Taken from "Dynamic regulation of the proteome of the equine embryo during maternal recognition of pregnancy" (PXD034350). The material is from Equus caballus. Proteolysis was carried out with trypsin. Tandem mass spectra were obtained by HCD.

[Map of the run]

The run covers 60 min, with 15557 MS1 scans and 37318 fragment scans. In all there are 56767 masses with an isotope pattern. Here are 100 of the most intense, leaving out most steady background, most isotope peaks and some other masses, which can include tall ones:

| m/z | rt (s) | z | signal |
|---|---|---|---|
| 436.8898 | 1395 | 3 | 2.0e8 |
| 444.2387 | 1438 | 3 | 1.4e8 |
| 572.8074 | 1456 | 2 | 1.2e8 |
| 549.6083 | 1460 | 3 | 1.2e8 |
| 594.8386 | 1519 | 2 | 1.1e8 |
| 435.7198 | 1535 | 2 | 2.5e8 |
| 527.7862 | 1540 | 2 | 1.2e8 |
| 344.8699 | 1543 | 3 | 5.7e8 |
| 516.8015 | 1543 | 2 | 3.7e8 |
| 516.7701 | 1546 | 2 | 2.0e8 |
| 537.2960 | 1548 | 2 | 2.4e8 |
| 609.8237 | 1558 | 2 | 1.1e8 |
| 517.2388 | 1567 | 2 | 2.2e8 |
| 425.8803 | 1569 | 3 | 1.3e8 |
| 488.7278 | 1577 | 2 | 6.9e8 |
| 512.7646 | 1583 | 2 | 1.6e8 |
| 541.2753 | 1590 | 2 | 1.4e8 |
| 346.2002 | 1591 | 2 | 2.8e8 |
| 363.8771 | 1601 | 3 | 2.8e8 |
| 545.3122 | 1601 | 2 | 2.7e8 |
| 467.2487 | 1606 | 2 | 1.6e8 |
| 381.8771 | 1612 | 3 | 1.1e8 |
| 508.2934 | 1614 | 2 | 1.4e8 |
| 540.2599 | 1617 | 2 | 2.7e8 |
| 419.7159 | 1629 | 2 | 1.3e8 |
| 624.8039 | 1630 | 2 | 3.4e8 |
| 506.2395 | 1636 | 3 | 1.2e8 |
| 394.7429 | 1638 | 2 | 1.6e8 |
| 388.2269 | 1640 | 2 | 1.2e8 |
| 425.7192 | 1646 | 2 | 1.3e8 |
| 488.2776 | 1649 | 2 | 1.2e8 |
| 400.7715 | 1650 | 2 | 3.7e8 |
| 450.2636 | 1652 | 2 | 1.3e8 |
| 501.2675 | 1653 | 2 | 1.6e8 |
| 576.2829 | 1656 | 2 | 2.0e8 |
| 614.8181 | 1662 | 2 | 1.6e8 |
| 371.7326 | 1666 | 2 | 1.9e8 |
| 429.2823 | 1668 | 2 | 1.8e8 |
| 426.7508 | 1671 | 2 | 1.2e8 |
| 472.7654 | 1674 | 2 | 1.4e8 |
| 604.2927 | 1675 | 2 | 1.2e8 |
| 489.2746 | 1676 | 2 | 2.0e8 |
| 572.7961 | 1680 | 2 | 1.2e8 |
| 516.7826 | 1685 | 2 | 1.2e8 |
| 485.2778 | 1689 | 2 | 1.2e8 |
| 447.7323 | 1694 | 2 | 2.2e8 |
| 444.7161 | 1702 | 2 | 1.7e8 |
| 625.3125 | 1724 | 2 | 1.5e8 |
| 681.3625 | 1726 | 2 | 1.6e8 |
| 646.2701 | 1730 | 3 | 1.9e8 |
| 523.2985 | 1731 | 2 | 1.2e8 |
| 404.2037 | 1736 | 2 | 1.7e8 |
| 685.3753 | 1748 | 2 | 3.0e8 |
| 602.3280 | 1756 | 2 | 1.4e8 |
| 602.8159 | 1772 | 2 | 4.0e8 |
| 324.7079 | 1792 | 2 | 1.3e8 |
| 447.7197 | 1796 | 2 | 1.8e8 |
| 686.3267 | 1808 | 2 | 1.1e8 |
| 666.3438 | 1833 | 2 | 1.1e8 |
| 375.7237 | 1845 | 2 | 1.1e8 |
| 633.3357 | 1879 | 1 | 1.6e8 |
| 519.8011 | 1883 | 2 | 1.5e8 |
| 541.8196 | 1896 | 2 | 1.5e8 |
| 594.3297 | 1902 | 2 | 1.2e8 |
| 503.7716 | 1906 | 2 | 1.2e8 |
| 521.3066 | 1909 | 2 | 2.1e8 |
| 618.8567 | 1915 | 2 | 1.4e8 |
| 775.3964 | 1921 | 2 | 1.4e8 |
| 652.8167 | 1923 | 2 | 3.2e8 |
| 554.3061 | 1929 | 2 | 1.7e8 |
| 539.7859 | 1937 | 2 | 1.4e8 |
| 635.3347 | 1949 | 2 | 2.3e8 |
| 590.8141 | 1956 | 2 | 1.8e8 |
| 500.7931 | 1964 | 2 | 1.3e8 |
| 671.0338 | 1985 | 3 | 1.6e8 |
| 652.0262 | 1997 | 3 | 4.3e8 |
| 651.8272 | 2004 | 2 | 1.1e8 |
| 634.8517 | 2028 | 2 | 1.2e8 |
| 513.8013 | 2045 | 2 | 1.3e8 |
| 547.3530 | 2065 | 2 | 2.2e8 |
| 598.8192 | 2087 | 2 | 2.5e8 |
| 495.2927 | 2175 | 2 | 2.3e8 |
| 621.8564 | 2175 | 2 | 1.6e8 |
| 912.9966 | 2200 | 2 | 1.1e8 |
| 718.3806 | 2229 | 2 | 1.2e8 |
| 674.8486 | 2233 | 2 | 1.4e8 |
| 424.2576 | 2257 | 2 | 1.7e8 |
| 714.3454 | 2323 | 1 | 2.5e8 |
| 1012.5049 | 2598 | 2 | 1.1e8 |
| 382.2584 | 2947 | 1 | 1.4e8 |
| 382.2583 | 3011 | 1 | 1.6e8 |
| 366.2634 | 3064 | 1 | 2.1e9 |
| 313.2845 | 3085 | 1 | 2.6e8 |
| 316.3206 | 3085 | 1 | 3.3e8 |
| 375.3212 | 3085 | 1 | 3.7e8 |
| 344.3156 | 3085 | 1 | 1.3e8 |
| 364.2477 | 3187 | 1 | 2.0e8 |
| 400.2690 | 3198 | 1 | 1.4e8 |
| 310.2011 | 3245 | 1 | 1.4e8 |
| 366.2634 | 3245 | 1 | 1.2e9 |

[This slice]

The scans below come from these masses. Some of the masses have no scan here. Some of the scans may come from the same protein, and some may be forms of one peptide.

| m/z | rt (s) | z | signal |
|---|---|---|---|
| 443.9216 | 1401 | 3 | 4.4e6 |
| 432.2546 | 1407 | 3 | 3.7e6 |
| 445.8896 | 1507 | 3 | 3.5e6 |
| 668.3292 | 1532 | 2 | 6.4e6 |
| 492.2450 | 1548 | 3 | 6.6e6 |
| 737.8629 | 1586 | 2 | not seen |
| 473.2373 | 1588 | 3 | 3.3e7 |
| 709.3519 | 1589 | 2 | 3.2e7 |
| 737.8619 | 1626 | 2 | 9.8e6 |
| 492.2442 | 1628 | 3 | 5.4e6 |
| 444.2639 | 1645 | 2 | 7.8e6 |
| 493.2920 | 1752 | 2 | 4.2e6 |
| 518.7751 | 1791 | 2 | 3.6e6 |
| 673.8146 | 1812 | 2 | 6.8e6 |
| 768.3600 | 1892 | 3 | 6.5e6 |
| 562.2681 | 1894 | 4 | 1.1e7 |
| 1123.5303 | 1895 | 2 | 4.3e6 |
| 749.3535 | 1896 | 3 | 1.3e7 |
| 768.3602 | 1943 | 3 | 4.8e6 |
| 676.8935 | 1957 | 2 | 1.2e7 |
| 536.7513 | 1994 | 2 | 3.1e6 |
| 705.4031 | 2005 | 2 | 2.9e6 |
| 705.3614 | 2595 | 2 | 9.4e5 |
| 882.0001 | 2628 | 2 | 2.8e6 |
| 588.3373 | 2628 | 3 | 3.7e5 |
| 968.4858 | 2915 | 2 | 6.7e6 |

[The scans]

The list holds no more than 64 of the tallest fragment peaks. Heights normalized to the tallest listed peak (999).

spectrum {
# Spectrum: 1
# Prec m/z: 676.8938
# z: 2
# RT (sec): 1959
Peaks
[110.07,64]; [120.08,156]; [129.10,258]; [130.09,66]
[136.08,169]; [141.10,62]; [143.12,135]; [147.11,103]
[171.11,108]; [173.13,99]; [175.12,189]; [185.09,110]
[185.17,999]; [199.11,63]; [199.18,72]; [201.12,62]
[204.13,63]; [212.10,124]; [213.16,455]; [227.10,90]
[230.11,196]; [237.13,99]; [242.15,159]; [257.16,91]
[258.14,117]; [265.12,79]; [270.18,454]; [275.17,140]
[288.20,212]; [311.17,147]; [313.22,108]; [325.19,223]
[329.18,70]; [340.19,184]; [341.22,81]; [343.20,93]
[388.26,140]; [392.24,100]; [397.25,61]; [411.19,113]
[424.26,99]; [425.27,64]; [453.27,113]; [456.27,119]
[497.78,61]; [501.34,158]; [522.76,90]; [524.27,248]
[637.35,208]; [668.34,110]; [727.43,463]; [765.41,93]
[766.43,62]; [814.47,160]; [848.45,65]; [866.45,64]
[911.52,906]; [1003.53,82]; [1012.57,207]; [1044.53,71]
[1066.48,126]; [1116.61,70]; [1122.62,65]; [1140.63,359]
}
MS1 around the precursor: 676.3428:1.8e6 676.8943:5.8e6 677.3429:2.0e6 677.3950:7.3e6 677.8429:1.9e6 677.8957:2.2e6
Possible peptides:
#1 VLGATPSPELIQK	0.99
Peak identities: {"147.11": "y1", "275.17": "y2", "388.26": "y3", "501.34": "y4", "727.43": "y6", "814.47": "y7", "911.52": "y8", "456.27": "y8++", "1012.57": "y9", "1140.63": "y11", "213.16": "b2", "270.18": "b3", "129.10": "y1-H2O", "130.09": "y1-NH3", "257.16": "y2-H2O", "258.14": "y2-NH3", "497.78": "y9-H2O++", "1122.62": "y11-H2O", "424.26": "b5-H2O", "185.17": "a2", "143.12": "int LG-CO", "171.11": "int LG", "185.09": "int PS", "199.11": "int TP", "212.10": "int GAT-H2O", "227.10": "int PE", "230.11": "int GAT", "242.15": "int IQ", "340.19": "int PEL", "343.20": "int LGAT", "411.19": "int PSPE", "453.27": "int PELI", "524.27": "int PSPEL", "637.35": "int PSPELI"}

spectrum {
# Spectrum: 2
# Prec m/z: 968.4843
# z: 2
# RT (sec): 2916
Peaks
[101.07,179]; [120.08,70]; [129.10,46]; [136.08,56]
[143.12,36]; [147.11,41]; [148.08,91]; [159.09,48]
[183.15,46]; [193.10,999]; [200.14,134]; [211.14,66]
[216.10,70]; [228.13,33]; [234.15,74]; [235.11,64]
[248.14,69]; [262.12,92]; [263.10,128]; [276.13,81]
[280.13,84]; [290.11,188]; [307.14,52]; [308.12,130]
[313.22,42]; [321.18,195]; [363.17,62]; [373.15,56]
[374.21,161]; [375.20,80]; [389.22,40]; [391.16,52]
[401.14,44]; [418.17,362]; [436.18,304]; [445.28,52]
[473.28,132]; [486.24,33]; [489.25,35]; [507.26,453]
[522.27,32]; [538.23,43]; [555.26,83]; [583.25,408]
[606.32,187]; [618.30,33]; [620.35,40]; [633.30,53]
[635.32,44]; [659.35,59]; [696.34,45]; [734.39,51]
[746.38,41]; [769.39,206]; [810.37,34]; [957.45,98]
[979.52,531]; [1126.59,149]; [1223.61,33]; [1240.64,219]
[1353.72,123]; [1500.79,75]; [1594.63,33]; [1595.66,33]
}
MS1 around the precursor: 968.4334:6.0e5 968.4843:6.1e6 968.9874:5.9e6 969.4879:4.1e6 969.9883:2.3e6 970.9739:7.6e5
Possible peptides:
#1 (cam)-YSQFINFPIYVWSSK	0.75
Peak identities: {"147.11": "y1", "234.15": "y2", "321.18": "y3", "507.26": "y4", "606.32": "y5", "769.39": "y6", "979.52": "y8", "1126.59": "y9", "1240.64": "y10", "1353.72": "y11", "1500.79": "y12", "308.12": "b2", "436.18": "b3", "583.25": "b4", "696.34": "b5", "957.45": "b7", "129.10": "y1-H2O", "489.25": "y4-H2O", "1223.61": "y10-NH3", "290.11": "b2-H2O", "418.17": "b3-H2O", "193.10": "a1", "280.13": "a2", "555.26": "a4", "183.15": "int PI-CO", "200.14": "int IN-CO", "211.14": "int PI", "216.10": "int SQ", "228.13": "int IN", "248.14": "int QF-CO", "262.12": "int NF", "276.13": "int QF", "363.17": "int SQF", "374.21": "int PIY", "375.20": "int FIN", "389.22": "int QFI", "473.28": "int PIYV", "522.27": "int FINF", "659.35": "int PIYVW", "746.38": "int PIYVWS", "101.07": "Imm-Q", "120.08": "Imm-F", "136.08": "Imm-Y", "159.09": "Imm-W"}

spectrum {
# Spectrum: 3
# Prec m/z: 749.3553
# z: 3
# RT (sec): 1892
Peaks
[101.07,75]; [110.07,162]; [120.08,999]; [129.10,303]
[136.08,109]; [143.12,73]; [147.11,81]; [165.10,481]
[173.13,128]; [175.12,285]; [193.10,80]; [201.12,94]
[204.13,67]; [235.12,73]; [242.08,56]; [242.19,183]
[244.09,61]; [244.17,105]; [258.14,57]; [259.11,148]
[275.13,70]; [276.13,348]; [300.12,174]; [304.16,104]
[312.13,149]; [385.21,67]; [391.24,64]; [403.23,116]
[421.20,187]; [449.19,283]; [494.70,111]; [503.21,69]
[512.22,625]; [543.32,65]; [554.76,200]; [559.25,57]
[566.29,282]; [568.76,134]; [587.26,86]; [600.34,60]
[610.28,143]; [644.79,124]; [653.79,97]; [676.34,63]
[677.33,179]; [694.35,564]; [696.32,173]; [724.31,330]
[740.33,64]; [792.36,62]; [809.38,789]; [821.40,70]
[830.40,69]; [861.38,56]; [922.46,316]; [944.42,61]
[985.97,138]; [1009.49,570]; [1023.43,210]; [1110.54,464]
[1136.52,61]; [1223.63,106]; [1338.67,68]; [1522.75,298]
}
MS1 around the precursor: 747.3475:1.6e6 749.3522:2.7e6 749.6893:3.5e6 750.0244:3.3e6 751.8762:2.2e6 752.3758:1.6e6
Possible peptides:
#1 FQSSHHPSDITSLDQYVER	0.99
Peak identities: {"175.12": "y1", "304.16": "y2", "403.23": "y3", "566.29": "y4", "694.35": "y5", "809.38": "y6", "922.46": "y7", "1009.49": "y8", "1110.54": "y9", "1223.63": "y10", "1338.67": "y11", "1522.75": "y13", "830.40": "y14++", "985.97": "y17++", "276.13": "b2", "587.26": "b5", "724.31": "b6", "1023.43": "b9", "512.22": "b9++", "1136.52": "b10", "568.76": "b10++", "676.34": "y5-H2O", "677.33": "y5-NH3", "792.36": "y6-NH3", "821.40": "y14-H2O++", "259.11": "b2-NH3", "503.21": "b9-H2O++", "610.28": "b11-H2O++", "653.79": "b12-H2O++", "696.32": "a6", "173.13": "int SL-CO", "201.12": "int SL", "235.12": "int HP", "244.09": "int DQ", "275.13": "int HH", "300.12": "int PSD", "312.13": "int SSH", "449.19": "int SSHH", "101.07": "Imm-Q", "110.07": "Imm-H", "120.08": "Imm-F", "136.08": "Imm-Y"}

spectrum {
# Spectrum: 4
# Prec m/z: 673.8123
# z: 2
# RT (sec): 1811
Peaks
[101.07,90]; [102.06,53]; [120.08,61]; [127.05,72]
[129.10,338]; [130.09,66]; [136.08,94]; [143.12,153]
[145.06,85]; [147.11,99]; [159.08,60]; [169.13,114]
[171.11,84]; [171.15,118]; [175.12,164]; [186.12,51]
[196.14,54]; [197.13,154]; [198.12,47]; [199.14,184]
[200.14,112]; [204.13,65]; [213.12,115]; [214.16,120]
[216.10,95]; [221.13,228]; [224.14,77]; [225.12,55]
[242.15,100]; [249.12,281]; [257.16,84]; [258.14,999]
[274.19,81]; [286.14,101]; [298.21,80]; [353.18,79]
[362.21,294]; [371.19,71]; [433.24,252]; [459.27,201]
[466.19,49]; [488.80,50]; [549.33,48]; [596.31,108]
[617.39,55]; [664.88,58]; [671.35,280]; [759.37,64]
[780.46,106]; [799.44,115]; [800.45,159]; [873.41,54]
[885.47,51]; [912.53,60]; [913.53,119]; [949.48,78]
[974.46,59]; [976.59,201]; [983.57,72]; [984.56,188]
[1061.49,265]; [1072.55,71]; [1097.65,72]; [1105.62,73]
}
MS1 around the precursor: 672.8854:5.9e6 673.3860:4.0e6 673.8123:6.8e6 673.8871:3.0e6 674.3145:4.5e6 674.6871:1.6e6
Possible peptides:
#1 (cam)-DISTNYYASQK	0.45
#2 D(cam)ISTNYYASQK	0.25
The site of the modification is ambiguous.
Peak identities under the best match: {"147.11": "y1", "362.21": "y3", "433.24": "y4", "596.31": "y5", "759.37": "y6", "873.41": "y7", "974.46": "y8", "1061.49": "y9", "286.14": "b2", "129.10": "y1-H2O", "130.09": "y1-NH3", "257.16": "y2-H2O", "145.06": "a1", "258.14": "a2", "466.19": "int STNY", "101.07": "Imm-Q", "136.08": "Imm-Y"}

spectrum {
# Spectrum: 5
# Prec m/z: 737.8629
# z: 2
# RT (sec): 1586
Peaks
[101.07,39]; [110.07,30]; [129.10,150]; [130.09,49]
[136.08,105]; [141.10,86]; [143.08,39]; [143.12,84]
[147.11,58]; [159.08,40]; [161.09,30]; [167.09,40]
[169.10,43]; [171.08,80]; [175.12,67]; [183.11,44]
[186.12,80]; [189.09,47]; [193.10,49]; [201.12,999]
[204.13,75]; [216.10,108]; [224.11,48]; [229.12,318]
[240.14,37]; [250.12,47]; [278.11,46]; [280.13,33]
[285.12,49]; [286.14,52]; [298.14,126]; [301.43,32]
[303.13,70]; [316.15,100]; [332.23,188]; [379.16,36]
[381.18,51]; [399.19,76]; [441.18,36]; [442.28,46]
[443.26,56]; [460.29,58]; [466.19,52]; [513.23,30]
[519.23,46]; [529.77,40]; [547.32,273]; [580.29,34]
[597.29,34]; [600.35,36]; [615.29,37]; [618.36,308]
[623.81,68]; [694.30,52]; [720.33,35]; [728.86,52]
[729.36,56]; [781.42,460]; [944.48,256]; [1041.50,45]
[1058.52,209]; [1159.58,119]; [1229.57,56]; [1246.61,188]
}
Possible peptides:
#1 DISTNYYASQK(cam)K	0.75
Peak identities: {"147.11": "y1", "332.23": "y2", "460.29": "y3", "547.32": "y4", "618.36": "y5", "781.42": "y6", "944.48": "y7", "1058.52": "y8", "529.77": "y8++", "1159.58": "y9", "580.29": "y9++", "1246.61": "y10", "623.81": "y10++", "229.12": "b2", "316.15": "b3", "694.30": "b6", "129.10": "y1-H2O", "130.09": "y1-NH3", "442.28": "y3-H2O", "443.26": "y3-NH3", "600.35": "y5-H2O", "1041.50": "y8-NH3", "1229.57": "y10-NH3", "615.29": "y10-NH3++", "298.14": "b3-H2O", "399.19": "b4-H2O", "513.23": "b5-H2O", "201.12": "a2", "728.86": "p-H2O++", "729.36": "p-NH3++", "159.08": "int AS", "161.09": "int ST-CO", "171.08": "int ST-H2O", "189.09": "int ST", "216.10": "int TN", "250.12": "int NY-CO", "278.11": "int NY", "285.12": "int STN-H2O", "303.13": "int STN", "379.16": "int TNY", "441.18": "int NYY", "466.19": "int STNY", "101.07": "Imm-Q", "136.08": "Imm-Y"}

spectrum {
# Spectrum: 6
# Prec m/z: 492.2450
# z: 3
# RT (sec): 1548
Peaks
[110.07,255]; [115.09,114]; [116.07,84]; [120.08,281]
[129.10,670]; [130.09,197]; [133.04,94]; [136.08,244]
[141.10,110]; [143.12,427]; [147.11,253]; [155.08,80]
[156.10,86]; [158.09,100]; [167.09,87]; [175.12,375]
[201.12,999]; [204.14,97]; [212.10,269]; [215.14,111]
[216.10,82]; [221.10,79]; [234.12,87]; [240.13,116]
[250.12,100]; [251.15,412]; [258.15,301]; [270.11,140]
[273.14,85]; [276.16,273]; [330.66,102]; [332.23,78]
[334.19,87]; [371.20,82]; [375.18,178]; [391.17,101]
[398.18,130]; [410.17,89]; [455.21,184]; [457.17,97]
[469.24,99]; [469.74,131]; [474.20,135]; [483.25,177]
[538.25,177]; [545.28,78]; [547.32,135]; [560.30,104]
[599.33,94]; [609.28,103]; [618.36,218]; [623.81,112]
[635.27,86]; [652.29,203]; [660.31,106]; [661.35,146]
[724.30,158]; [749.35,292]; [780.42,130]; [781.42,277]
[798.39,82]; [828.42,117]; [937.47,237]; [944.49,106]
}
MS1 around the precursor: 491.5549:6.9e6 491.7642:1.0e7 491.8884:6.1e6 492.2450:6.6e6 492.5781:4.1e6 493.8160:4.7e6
Possible peptides:
#1 DISTNYYASQK(cam)K	0.75
Peak identities: {"147.11": "y1", "332.23": "y2", "547.32": "y4", "618.36": "y5", "781.42": "y6", "944.49": "y7", "623.81": "y10++", "129.10": "y1-H2O", "130.09": "y1-NH3", "201.12": "a2", "136.08": "Imm-Y"}

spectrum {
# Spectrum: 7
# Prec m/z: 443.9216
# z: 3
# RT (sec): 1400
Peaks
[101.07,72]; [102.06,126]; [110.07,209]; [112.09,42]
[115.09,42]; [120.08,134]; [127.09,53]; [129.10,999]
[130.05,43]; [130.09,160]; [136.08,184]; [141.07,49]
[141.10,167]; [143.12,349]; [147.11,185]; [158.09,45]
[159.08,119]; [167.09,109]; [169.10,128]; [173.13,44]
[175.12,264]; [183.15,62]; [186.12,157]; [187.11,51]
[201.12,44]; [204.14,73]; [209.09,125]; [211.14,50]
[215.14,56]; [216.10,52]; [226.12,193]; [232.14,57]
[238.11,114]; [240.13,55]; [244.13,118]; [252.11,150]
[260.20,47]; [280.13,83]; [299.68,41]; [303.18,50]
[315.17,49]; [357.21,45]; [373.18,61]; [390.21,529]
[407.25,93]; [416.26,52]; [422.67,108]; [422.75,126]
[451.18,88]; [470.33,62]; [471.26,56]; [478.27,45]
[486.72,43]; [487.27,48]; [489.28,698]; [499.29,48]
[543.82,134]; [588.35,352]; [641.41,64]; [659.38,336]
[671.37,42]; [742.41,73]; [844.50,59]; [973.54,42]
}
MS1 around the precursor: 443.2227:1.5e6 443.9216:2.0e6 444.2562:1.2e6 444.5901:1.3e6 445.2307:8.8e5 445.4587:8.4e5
Possible peptides:
#1 DKIEK(cam)AVVSQR	0.85
Peak identities: {"175.12": "y1", "303.18": "y2", "390.21": "y3", "489.28": "y4", "588.35": "y5", "659.38": "y6", "844.50": "y7", "422.75": "y7++", "973.54": "y8", "487.27": "y8++", "543.82": "y9++", "244.13": "b2", "357.21": "b3", "671.37": "b5", "742.41": "b6", "158.09": "y1-NH3", "373.18": "y3-NH3", "471.26": "y4-H2O", "478.27": "y8-H2O++", "226.12": "b2-H2O", "315.17": "int VSQ", "499.29": "int IEK(cam)A", "101.07": "Imm-Q", "102.06": "Imm-E", "112.09": "Imm-R-NH3"}

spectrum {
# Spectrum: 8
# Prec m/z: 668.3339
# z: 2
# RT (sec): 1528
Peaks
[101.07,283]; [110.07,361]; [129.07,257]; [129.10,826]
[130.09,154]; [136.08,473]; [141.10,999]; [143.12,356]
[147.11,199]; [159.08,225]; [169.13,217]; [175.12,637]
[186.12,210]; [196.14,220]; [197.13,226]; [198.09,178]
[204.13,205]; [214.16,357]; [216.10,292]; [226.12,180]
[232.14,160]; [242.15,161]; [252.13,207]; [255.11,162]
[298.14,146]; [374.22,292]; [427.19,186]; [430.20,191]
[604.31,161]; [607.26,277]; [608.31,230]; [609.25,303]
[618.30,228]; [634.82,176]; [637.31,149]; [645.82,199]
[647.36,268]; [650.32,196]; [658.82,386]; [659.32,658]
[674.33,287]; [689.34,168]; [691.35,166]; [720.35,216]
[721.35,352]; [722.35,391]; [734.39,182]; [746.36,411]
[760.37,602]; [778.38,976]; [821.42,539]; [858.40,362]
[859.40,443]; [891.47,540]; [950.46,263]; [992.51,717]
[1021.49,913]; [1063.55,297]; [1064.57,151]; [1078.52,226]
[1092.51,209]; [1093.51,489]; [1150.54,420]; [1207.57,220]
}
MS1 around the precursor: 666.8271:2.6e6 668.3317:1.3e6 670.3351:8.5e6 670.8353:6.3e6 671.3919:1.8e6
Possible peptides:
#1 K(cam)EAESSPFVER	0.40
#2 KE(cam)AESSPFVER	0.20
#3 (cam)-KEAESSPFVER	0.15
The site of the modification is ambiguous.
Peak identities under the best match: {"175.12": "y1", "647.36": "y5", "734.39": "y6", "821.42": "y7", "950.46": "y8", "1021.49": "y9", "1150.54": "y10", "298.14": "b2-NH3", "659.32": "p-H2O++"}

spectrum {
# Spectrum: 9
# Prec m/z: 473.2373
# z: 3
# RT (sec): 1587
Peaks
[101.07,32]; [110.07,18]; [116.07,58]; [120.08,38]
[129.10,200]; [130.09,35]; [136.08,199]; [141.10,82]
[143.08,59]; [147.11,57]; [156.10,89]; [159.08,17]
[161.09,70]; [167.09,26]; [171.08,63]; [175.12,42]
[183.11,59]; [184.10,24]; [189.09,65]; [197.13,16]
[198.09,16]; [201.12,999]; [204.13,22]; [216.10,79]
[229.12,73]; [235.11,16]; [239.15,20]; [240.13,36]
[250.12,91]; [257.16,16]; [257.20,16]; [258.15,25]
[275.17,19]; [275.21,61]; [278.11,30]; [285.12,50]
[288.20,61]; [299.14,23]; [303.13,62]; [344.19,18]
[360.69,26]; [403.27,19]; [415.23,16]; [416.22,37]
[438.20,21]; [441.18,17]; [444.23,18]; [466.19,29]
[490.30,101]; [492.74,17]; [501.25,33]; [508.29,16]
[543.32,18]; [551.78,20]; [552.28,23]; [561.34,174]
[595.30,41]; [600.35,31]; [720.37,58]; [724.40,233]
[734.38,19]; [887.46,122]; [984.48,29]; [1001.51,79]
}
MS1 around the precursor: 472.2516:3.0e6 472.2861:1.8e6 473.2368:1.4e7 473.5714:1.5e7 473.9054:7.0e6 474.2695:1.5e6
Possible peptides:
#1 DISTNYYASQKK	0.99
Peak identities: {"147.11": "y1", "275.21": "y2", "403.27": "y3", "490.30": "y4", "561.34": "y5", "724.40": "y6", "887.46": "y7", "444.23": "y7++", "1001.51": "y8", "501.25": "y8++", "551.78": "y9++", "595.30": "y10++", "229.12": "b2", "129.10": "y1-H2O", "130.09": "y1-NH3", "257.20": "y2-H2O", "543.32": "y5-H2O", "984.48": "y8-NH3", "492.74": "y8-NH3++", "201.12": "a2", "159.08": "int AS", "161.09": "int ST-CO", "171.08": "int ST-H2O", "189.09": "int ST", "198.09": "int TN-H2O", "216.10": "int TN", "235.11": "int YA", "250.12": "int NY-CO", "257.16": "int QK", "278.11": "int NY", "285.12": "int STN-H2O", "303.13": "int STN", "344.19": "int SQK", "441.18": "int NYY", "466.19": "int STNY", "101.07": "Imm-Q", "136.08": "Imm-Y", "552.28": "y9++ isotope"}

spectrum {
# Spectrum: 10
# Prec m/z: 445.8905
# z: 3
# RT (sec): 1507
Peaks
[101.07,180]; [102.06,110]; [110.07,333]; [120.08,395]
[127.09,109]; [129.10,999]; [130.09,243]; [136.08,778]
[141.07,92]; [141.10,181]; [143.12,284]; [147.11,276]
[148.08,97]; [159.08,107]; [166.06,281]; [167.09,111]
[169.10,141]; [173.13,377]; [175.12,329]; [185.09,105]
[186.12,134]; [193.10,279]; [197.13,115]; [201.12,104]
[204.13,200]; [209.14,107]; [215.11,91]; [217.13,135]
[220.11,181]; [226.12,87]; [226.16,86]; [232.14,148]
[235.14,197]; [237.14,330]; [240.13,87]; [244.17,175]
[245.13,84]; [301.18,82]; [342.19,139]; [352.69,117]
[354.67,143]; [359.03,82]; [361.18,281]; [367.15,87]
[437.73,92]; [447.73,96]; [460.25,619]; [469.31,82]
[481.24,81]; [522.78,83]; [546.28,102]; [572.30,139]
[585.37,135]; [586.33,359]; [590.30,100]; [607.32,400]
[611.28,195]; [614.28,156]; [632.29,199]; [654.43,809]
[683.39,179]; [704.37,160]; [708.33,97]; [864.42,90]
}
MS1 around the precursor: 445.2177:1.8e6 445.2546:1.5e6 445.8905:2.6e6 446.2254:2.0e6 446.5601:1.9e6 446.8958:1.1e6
Possible peptides:
#1 KEAESSPFVE(cam)R	0.55
Peak identities: {"175.12": "y1", "361.18": "y2", "460.25": "y3", "607.32": "y4", "704.37": "y5", "352.69": "y5++", "632.29": "b6", "590.30": "y4-NH3", "240.13": "b2-H2O", "614.28": "b6-H2O", "301.18": "a3", "102.06": "Imm-E", "120.08": "Imm-F"}

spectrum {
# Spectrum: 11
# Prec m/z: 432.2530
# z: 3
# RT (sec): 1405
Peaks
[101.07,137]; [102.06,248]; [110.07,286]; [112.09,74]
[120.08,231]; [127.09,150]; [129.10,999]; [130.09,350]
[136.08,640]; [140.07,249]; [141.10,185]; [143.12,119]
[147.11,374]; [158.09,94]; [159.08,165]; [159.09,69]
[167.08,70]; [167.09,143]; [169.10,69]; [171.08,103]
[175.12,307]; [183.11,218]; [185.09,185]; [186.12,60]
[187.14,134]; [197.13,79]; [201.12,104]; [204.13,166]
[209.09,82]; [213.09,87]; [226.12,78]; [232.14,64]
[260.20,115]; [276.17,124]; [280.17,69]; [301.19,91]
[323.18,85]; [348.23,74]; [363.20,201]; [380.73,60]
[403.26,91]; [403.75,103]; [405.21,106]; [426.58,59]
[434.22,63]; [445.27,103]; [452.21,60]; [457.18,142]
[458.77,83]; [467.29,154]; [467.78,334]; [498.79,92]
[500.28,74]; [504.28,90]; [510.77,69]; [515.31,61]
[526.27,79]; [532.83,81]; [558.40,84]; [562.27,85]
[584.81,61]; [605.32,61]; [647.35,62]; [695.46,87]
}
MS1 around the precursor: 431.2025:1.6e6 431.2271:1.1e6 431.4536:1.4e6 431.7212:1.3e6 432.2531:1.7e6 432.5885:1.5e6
Possible peptides:
#1 ETLQQHK(cam)LLK	0.60
#2 ETLQQH(cam)KLLK	0.15
The site of the modification is ambiguous.
Peak identities under the best match: {"147.11": "y1", "260.20": "y2", "187.14": "y3++", "558.40": "y4", "695.46": "y5", "348.23": "y5++", "532.83": "y8++", "129.10": "y1-H2O", "130.09": "y1-NH3", "403.75": "y6-NH3++", "467.78": "y7-NH3++", "213.09": "b2-H2O", "102.06": "a1", "426.58": "p-NH3+++", "101.07": "Imm-Q", "110.07": "Imm-H"}

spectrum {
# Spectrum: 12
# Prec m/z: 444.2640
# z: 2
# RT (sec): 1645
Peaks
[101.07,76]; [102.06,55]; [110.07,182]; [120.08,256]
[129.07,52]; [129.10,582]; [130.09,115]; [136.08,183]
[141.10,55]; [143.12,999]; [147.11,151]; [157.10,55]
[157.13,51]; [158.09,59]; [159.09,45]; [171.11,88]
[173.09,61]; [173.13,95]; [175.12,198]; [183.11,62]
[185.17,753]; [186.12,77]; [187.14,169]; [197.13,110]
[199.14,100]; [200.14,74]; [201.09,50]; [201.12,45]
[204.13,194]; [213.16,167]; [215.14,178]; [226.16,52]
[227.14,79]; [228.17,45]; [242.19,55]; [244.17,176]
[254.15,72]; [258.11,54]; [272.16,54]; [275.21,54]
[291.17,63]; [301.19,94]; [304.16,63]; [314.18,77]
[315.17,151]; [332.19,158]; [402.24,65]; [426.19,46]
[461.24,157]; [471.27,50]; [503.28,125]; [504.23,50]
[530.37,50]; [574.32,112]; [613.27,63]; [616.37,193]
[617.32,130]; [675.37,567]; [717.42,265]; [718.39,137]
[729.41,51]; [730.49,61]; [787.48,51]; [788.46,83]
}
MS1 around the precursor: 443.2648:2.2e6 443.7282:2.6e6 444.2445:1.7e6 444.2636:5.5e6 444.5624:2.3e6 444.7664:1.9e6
Possible peptides:
#1 VITLEQGK	0.99
Peak identities: {"147.11": "y1", "204.13": "y2", "332.19": "y3", "461.24": "y4", "574.32": "y5", "675.37": "y6", "788.46": "y7", "213.16": "b2", "129.10": "y1-H2O", "130.09": "y1-NH3", "186.12": "y2-H2O", "314.18": "y3-H2O", "315.17": "y3-NH3", "185.17": "a2", "101.07": "Imm-Q", "102.06": "Imm-E"}

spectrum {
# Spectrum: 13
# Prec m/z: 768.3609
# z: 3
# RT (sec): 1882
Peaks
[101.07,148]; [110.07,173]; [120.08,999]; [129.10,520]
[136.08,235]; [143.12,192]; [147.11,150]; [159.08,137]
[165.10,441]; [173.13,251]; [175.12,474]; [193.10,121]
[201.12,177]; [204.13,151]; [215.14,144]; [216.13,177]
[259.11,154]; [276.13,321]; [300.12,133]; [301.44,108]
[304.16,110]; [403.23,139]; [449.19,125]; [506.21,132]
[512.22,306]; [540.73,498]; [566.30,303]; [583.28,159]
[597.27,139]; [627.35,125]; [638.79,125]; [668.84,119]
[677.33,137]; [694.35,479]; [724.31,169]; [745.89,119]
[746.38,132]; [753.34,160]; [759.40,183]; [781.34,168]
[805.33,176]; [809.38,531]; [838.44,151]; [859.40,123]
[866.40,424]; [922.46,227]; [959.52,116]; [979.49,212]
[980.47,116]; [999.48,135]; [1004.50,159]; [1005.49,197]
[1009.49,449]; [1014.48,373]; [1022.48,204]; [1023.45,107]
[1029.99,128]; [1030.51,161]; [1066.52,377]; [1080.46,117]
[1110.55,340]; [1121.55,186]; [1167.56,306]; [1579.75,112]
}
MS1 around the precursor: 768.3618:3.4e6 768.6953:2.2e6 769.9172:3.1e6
Possible peptides:
#1 FQSSHHPSD(cam)ITSLDQYVER	0.35
#2 FQSSHH(cam)PSDITSLDQYVER	0.20
#3 FQSSH(cam)HPSDITSLDQYVER	0.20
The site of the modification is ambiguous.
Peak identities under the best match: {"175.12": "y1", "304.16": "y2", "403.23": "y3", "566.30": "y4", "694.35": "y5", "809.38": "y6", "922.46": "y7", "1009.49": "y8", "1110.55": "y9", "1579.75": "y13", "1014.48": "y17++", "276.13": "b2", "724.31": "b6", "1080.46": "b9", "540.73": "b9++", "597.27": "b10++", "677.33": "y5-NH3", "259.11": "b2-NH3", "638.79": "b11-H2O++", "173.13": "int SL-CO", "201.12": "int SL", "215.14": "int IT", "449.19": "int SSHH", "101.07": "Imm-Q", "110.07": "Imm-H", "120.08": "Imm-F", "136.08": "Imm-Y"}

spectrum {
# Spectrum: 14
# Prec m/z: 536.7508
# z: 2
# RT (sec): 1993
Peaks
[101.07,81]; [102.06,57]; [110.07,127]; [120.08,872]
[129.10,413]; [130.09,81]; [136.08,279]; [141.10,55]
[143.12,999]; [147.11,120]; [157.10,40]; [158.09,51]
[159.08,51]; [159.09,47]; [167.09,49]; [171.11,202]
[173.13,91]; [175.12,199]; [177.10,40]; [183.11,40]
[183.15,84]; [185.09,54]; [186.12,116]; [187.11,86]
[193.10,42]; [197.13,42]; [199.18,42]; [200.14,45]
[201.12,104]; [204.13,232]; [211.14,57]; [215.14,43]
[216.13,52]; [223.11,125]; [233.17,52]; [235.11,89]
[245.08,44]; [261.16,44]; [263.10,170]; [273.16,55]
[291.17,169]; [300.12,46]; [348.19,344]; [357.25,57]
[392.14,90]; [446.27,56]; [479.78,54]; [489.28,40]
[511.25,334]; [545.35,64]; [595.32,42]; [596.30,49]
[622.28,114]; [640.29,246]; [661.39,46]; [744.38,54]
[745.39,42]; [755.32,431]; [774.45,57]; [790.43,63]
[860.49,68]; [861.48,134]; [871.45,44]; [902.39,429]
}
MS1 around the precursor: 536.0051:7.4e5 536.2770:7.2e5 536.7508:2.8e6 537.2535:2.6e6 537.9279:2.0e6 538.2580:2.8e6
Possible peptides: no reliable match

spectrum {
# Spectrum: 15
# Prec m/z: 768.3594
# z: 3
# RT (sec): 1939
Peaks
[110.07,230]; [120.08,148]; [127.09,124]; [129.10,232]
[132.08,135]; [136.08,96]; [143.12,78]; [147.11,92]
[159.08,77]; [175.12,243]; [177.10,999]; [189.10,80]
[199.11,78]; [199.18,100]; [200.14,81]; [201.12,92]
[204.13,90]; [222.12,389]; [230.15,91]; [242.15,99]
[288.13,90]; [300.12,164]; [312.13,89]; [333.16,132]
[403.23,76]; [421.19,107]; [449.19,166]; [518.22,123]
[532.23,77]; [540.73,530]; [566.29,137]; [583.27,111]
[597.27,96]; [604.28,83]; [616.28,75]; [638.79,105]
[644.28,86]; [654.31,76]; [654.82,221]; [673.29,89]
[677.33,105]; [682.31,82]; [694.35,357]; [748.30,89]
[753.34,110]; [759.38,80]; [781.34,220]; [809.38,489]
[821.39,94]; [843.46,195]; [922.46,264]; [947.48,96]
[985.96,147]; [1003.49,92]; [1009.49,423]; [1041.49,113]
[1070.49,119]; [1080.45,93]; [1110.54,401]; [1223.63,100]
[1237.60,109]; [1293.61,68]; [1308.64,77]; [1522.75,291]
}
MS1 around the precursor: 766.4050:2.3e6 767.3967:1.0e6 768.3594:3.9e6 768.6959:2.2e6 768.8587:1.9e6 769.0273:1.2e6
Against scan 3, this peptide measures about 57.01 Da heavier. Recurring here: that scan's y5, y6, y7, y8, y9, y10, y13 and y17++. Moved by the same mass, divided by the ion's charge: scan 3's b2 to 333.16, b5 to 644.28, b6 to 781.34, b9 to 1080.45, b9++ to 540.73.
Possible peptides:
#1 (cam)-FQSSHHPSDITSLDQYVER	0.70
Peak identities: {"175.12": "y1", "403.23": "y3", "566.29": "y4", "694.35": "y5", "809.38": "y6", "922.46": "y7", "1009.49": "y8", "1110.54": "y9", "1223.63": "y10", "1522.75": "y13", "985.96": "y17++", "333.16": "b2", "644.28": "b5", "781.34": "b6", "1080.45": "b9", "540.73": "b9++", "597.27": "b10++", "677.33": "y5-NH3", "821.39": "y14-H2O++", "1041.49": "y18-NH3++", "638.79": "b11-H2O++", "682.31": "b12-H2O++", "177.10": "a1", "616.28": "a5", "753.34": "a6", "201.12": "int SL", "300.12": "int PSD", "312.13": "int SSH", "449.19": "int SSHH", "110.07": "Imm-H", "120.08": "Imm-F", "136.08": "Imm-Y"}

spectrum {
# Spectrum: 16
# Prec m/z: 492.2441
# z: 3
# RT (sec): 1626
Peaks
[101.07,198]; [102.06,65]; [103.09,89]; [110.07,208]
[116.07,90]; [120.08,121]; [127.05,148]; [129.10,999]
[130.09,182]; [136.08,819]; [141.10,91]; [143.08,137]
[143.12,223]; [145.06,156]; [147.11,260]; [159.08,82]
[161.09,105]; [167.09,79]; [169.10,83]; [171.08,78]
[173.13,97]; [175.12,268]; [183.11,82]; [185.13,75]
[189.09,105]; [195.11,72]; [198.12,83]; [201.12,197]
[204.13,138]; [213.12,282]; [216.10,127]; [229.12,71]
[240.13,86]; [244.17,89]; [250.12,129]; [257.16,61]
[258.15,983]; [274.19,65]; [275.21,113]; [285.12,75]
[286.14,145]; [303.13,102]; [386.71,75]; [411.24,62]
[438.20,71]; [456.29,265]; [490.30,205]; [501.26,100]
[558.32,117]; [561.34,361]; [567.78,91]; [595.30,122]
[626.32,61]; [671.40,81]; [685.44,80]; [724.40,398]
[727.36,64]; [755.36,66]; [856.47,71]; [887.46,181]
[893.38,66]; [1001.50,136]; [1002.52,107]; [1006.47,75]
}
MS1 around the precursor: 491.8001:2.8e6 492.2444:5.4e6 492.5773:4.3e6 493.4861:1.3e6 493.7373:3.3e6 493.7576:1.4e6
Possible peptides:
#1 (cam)-DISTNYYASQKK	0.40
#2 D(cam)ISTNYYASQKK	0.30
The site of the modification is ambiguous.
Peak identities under the best match: {"147.11": "y1", "275.21": "y2", "490.30": "y4", "561.34": "y5", "724.40": "y6", "887.46": "y7", "1001.50": "y8", "501.26": "y8++", "595.30": "y10++", "286.14": "b2", "129.10": "y1-H2O", "130.09": "y1-NH3", "145.06": "a1", "258.15": "a2", "285.12": "int STN-H2O", "303.13": "int STN", "101.07": "Imm-Q", "136.08": "Imm-Y"}

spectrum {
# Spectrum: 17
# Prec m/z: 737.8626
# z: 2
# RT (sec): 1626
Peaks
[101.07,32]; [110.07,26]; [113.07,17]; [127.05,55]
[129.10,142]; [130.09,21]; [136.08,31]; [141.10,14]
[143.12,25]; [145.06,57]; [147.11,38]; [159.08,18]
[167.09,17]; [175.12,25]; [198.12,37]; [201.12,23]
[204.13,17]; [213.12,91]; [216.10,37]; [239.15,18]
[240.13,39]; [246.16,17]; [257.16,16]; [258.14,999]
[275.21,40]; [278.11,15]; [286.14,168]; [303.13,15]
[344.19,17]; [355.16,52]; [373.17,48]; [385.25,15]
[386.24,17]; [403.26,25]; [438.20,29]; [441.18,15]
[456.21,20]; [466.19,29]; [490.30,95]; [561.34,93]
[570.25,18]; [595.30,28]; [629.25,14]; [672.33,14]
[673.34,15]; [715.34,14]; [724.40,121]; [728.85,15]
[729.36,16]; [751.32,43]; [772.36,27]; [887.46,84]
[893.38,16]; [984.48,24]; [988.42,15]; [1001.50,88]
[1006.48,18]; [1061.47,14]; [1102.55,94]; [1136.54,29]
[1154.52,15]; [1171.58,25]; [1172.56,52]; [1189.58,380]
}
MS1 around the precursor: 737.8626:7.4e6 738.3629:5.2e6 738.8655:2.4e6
Possible peptides:
#1 D(cam)ISTNYYASQKK	0.40
#2 (cam)-DISTNYYASQKK	0.30
The site of the modification is ambiguous.
Peak identities under the best match: {"147.11": "y1", "275.21": "y2", "403.26": "y3", "490.30": "y4", "561.34": "y5", "724.40": "y6", "887.46": "y7", "1001.50": "y8", "1102.55": "y9", "1189.58": "y10", "595.30": "y10++", "286.14": "b2", "373.17": "b3", "751.32": "b6", "129.10": "y1-H2O", "130.09": "y1-NH3", "385.25": "y3-H2O", "386.24": "y3-NH3", "984.48": "y8-NH3", "1171.58": "y10-H2O", "1172.56": "y10-NH3", "355.16": "b3-H2O", "456.21": "b4-H2O", "570.25": "b5-H2O", "145.06": "a1", "258.14": "a2", "728.85": "p-H2O++", "159.08": "int AS", "201.12": "int IS", "216.10": "int TN", "257.16": "int QK", "278.11": "int NY", "303.13": "int STN", "344.19": "int SQK", "441.18": "int NYY", "466.19": "int STNY", "101.07": "Imm-Q", "136.08": "Imm-Y"}

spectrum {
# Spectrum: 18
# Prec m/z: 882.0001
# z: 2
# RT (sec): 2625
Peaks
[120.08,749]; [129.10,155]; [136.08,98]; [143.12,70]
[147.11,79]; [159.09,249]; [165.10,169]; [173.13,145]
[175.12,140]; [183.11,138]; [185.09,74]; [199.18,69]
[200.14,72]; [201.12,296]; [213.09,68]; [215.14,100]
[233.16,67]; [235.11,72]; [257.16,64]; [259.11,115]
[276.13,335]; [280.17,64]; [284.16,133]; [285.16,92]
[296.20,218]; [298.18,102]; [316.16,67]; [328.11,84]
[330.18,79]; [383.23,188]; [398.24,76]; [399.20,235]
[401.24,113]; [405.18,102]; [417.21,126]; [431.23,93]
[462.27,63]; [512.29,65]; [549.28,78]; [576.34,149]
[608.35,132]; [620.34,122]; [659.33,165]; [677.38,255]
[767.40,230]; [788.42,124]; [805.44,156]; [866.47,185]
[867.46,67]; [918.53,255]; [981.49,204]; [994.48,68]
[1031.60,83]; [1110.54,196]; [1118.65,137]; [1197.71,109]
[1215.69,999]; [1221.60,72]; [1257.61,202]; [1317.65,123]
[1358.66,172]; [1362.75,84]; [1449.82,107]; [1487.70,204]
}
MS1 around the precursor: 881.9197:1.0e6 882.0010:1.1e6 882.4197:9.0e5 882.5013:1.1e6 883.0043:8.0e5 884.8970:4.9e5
Possible peptides:
#1 VTLSFPSILQTGTGTLK	0.99
Peak identities: {"147.11": "y1", "576.34": "y6", "677.38": "y7", "805.44": "y8", "918.53": "y9", "1031.60": "y10", "1118.65": "y11", "1215.69": "y12", "608.35": "y12++", "201.12": "b2", "401.24": "b4", "129.10": "y1-H2O", "788.42": "y8-NH3", "183.11": "b2-H2O", "296.20": "b3-H2O", "383.23": "b4-H2O", "173.13": "a2", "185.09": "int PS", "215.14": "int TL", "235.11": "int SF", "280.17": "int PSI-H2O", "298.18": "int PSI", "120.08": "Imm-F"}
Likely interfering peptide: FQETFEDVFSASSLR, 2+, precursor 881.91. Ions: y1 175.12, b2 276.13, b3 405.18, y4 462.27, y6 620.34, y7 767.40, y8 866.47, y10 1110.54, y11 1257.61, y12 1358.66, y13 1487.70

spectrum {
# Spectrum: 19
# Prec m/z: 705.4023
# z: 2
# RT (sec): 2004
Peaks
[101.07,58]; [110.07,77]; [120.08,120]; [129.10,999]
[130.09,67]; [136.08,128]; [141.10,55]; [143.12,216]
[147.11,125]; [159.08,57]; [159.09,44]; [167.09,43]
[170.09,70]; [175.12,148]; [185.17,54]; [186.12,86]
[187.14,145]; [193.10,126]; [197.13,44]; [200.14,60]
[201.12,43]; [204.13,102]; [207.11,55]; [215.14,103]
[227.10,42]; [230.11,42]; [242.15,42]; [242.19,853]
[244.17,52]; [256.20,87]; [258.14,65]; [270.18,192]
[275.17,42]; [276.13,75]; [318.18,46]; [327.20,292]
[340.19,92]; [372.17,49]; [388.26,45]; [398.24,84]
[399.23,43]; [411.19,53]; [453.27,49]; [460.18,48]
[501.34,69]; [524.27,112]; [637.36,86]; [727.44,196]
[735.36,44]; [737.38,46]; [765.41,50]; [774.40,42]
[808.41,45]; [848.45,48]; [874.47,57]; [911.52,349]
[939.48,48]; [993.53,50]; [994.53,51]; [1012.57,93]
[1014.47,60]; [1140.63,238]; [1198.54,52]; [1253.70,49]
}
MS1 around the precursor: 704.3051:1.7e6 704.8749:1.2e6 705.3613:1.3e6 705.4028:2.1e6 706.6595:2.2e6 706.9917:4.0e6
Against scan 1, the neutral mass is about 57.02 Da heavier. Recurring here: that scan's y1, y2, y3, y4, y6, y8, y9 and y11. Shifted by that mass: that scan's b2 to 270.18, b3 to 327.20.
Possible peptides:
#1 (cam)-VLGATPSPELIQK	0.85
Peak identities: {"147.11": "y1", "275.17": "y2", "388.26": "y3", "501.34": "y4", "727.44": "y6", "911.52": "y8", "1012.57": "y9", "1140.63": "y11", "1253.70": "y12", "270.18": "b2", "327.20": "b3", "398.24": "b4", "130.09": "y1-NH3", "258.14": "y2-NH3", "399.23": "y7-NH3++", "129.10": "a1", "242.19": "a2", "227.10": "int PE", "230.11": "int GAT", "242.15": "int IQ", "340.19": "int PEL", "411.19": "int PSPE", "453.27": "int PELI", "524.27": "int PSPEL", "637.36": "int PSPELI", "101.07": "Imm-Q"}

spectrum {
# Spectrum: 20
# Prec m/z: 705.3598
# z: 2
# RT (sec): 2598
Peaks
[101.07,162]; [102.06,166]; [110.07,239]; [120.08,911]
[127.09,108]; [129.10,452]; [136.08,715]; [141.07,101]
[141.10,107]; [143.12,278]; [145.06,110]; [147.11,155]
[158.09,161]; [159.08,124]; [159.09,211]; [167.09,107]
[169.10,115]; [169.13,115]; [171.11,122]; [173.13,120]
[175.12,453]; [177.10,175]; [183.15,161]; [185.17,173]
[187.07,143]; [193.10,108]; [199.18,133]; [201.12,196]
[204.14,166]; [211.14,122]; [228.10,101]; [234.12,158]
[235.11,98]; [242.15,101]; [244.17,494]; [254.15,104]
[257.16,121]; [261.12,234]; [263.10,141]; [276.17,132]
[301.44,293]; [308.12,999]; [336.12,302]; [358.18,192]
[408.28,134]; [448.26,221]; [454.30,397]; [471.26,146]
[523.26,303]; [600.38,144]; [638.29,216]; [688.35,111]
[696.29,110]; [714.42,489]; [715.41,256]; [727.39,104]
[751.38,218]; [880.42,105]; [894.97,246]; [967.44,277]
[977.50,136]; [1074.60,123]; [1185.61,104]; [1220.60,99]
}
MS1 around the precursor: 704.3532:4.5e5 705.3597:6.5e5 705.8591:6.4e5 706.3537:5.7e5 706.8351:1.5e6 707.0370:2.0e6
Possible peptides:
#1 D(cam)YFNVPYPLPK	0.45
#2 (cam)-DYFNVPYPLPK	0.20
The site of the modification is ambiguous.
Peak identities under the best match: {"147.11": "y1", "244.17": "y2", "454.30": "y4", "714.42": "y6", "1074.60": "y9", "336.12": "b2", "696.29": "b5", "129.10": "y1-H2O", "145.06": "a1", "308.12": "a2", "358.18": "int PYP", "471.26": "int PYPL", "120.08": "Imm-F", "136.08": "Imm-Y"}

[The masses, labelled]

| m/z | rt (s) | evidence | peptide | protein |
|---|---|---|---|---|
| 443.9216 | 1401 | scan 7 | DKIEK(cam)AVVSQR | HSP90B1 |
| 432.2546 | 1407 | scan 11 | ETLQQHK(cam)LLK (uncertain) | HSP90B1, if the peptide is right |
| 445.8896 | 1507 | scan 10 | KEAESSPFVE(cam)R (uncertain) | HSP90B1, if the peptide is right |
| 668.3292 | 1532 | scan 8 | K(cam)EAESSPFVER (only a guess) | HSP90B1, if the peptide is right |
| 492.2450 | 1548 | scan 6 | DISTNYYASQK(cam)K (uncertain) | HSP90B1, if the peptide is right |
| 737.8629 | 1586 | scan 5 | DISTNYYASQK(cam)K (uncertain) | HSP90B1, if the peptide is right |
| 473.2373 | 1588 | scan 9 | DISTNYYASQKK | HSP90B1 |
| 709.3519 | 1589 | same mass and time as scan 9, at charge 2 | DISTNYYASQKK | HSP90B1 |
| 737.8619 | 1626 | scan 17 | D(cam)ISTNYYASQKK (only a guess) | HSP90B1, if the peptide is right |
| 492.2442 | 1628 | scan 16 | (cam)-DISTNYYASQKK (only a guess) | HSP90B1, if the peptide is right |
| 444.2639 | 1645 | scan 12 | VITLEQGK | ALDH6A1 |
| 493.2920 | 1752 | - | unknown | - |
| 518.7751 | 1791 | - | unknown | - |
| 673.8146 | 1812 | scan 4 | (cam)-DISTNYYASQK (only a guess) | HSP90B1, if the peptide is right |
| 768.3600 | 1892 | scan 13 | FQSSHHPSD(cam)ITSLDQYVER (only a guess) | HSP90B1, if the peptide is right |
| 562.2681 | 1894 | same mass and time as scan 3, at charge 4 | FQSSHHPSDITSLDQYVER | HSP90B1 |
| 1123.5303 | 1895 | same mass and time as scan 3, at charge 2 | FQSSHHPSDITSLDQYVER | HSP90B1 |
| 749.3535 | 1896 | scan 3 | FQSSHHPSDITSLDQYVER | HSP90B1 |
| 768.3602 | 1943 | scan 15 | (cam)-FQSSHHPSDITSLDQYVER (uncertain) | HSP90B1, if the peptide is right |
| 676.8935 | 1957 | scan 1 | VLGATPSPELIQK | NPEPPS |
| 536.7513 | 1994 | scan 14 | unknown | - |
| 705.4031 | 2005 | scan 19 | (cam)-VLGATPSPELIQK | NPEPPS |
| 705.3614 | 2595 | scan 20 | D(cam)YFNVPYPLPK (only a guess) | NPEPPS, if the peptide is right |
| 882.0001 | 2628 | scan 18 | VTLSFPSILQTGTGTLK | NPEPPS |
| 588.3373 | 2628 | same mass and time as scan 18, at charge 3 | VTLSFPSILQTGTGTLK | NPEPPS |
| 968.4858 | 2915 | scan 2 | (cam)-YSQFINFPIYVWSSK (uncertain) | HSP90B1, if the peptide is right |

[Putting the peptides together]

- Scans 1, 18 and 19: 2 peptides of Aminopeptidase (NPEPPS, A0A5F5PJE0). These scans cover residues 171-187 and 824-836 of its 961 residues. Scan 20 may belong here too.
- Scans 3, 7 and 9: 3 peptides of Endoplasmin (HSP90B1, A0A9L0T291). These scans cover residues 512-530, 629-639 and 672-683 of its 814 residues. Scans 2, 4, 5, 6, 8, 10, 11, 13, 15, 16 and 17 may belong here too.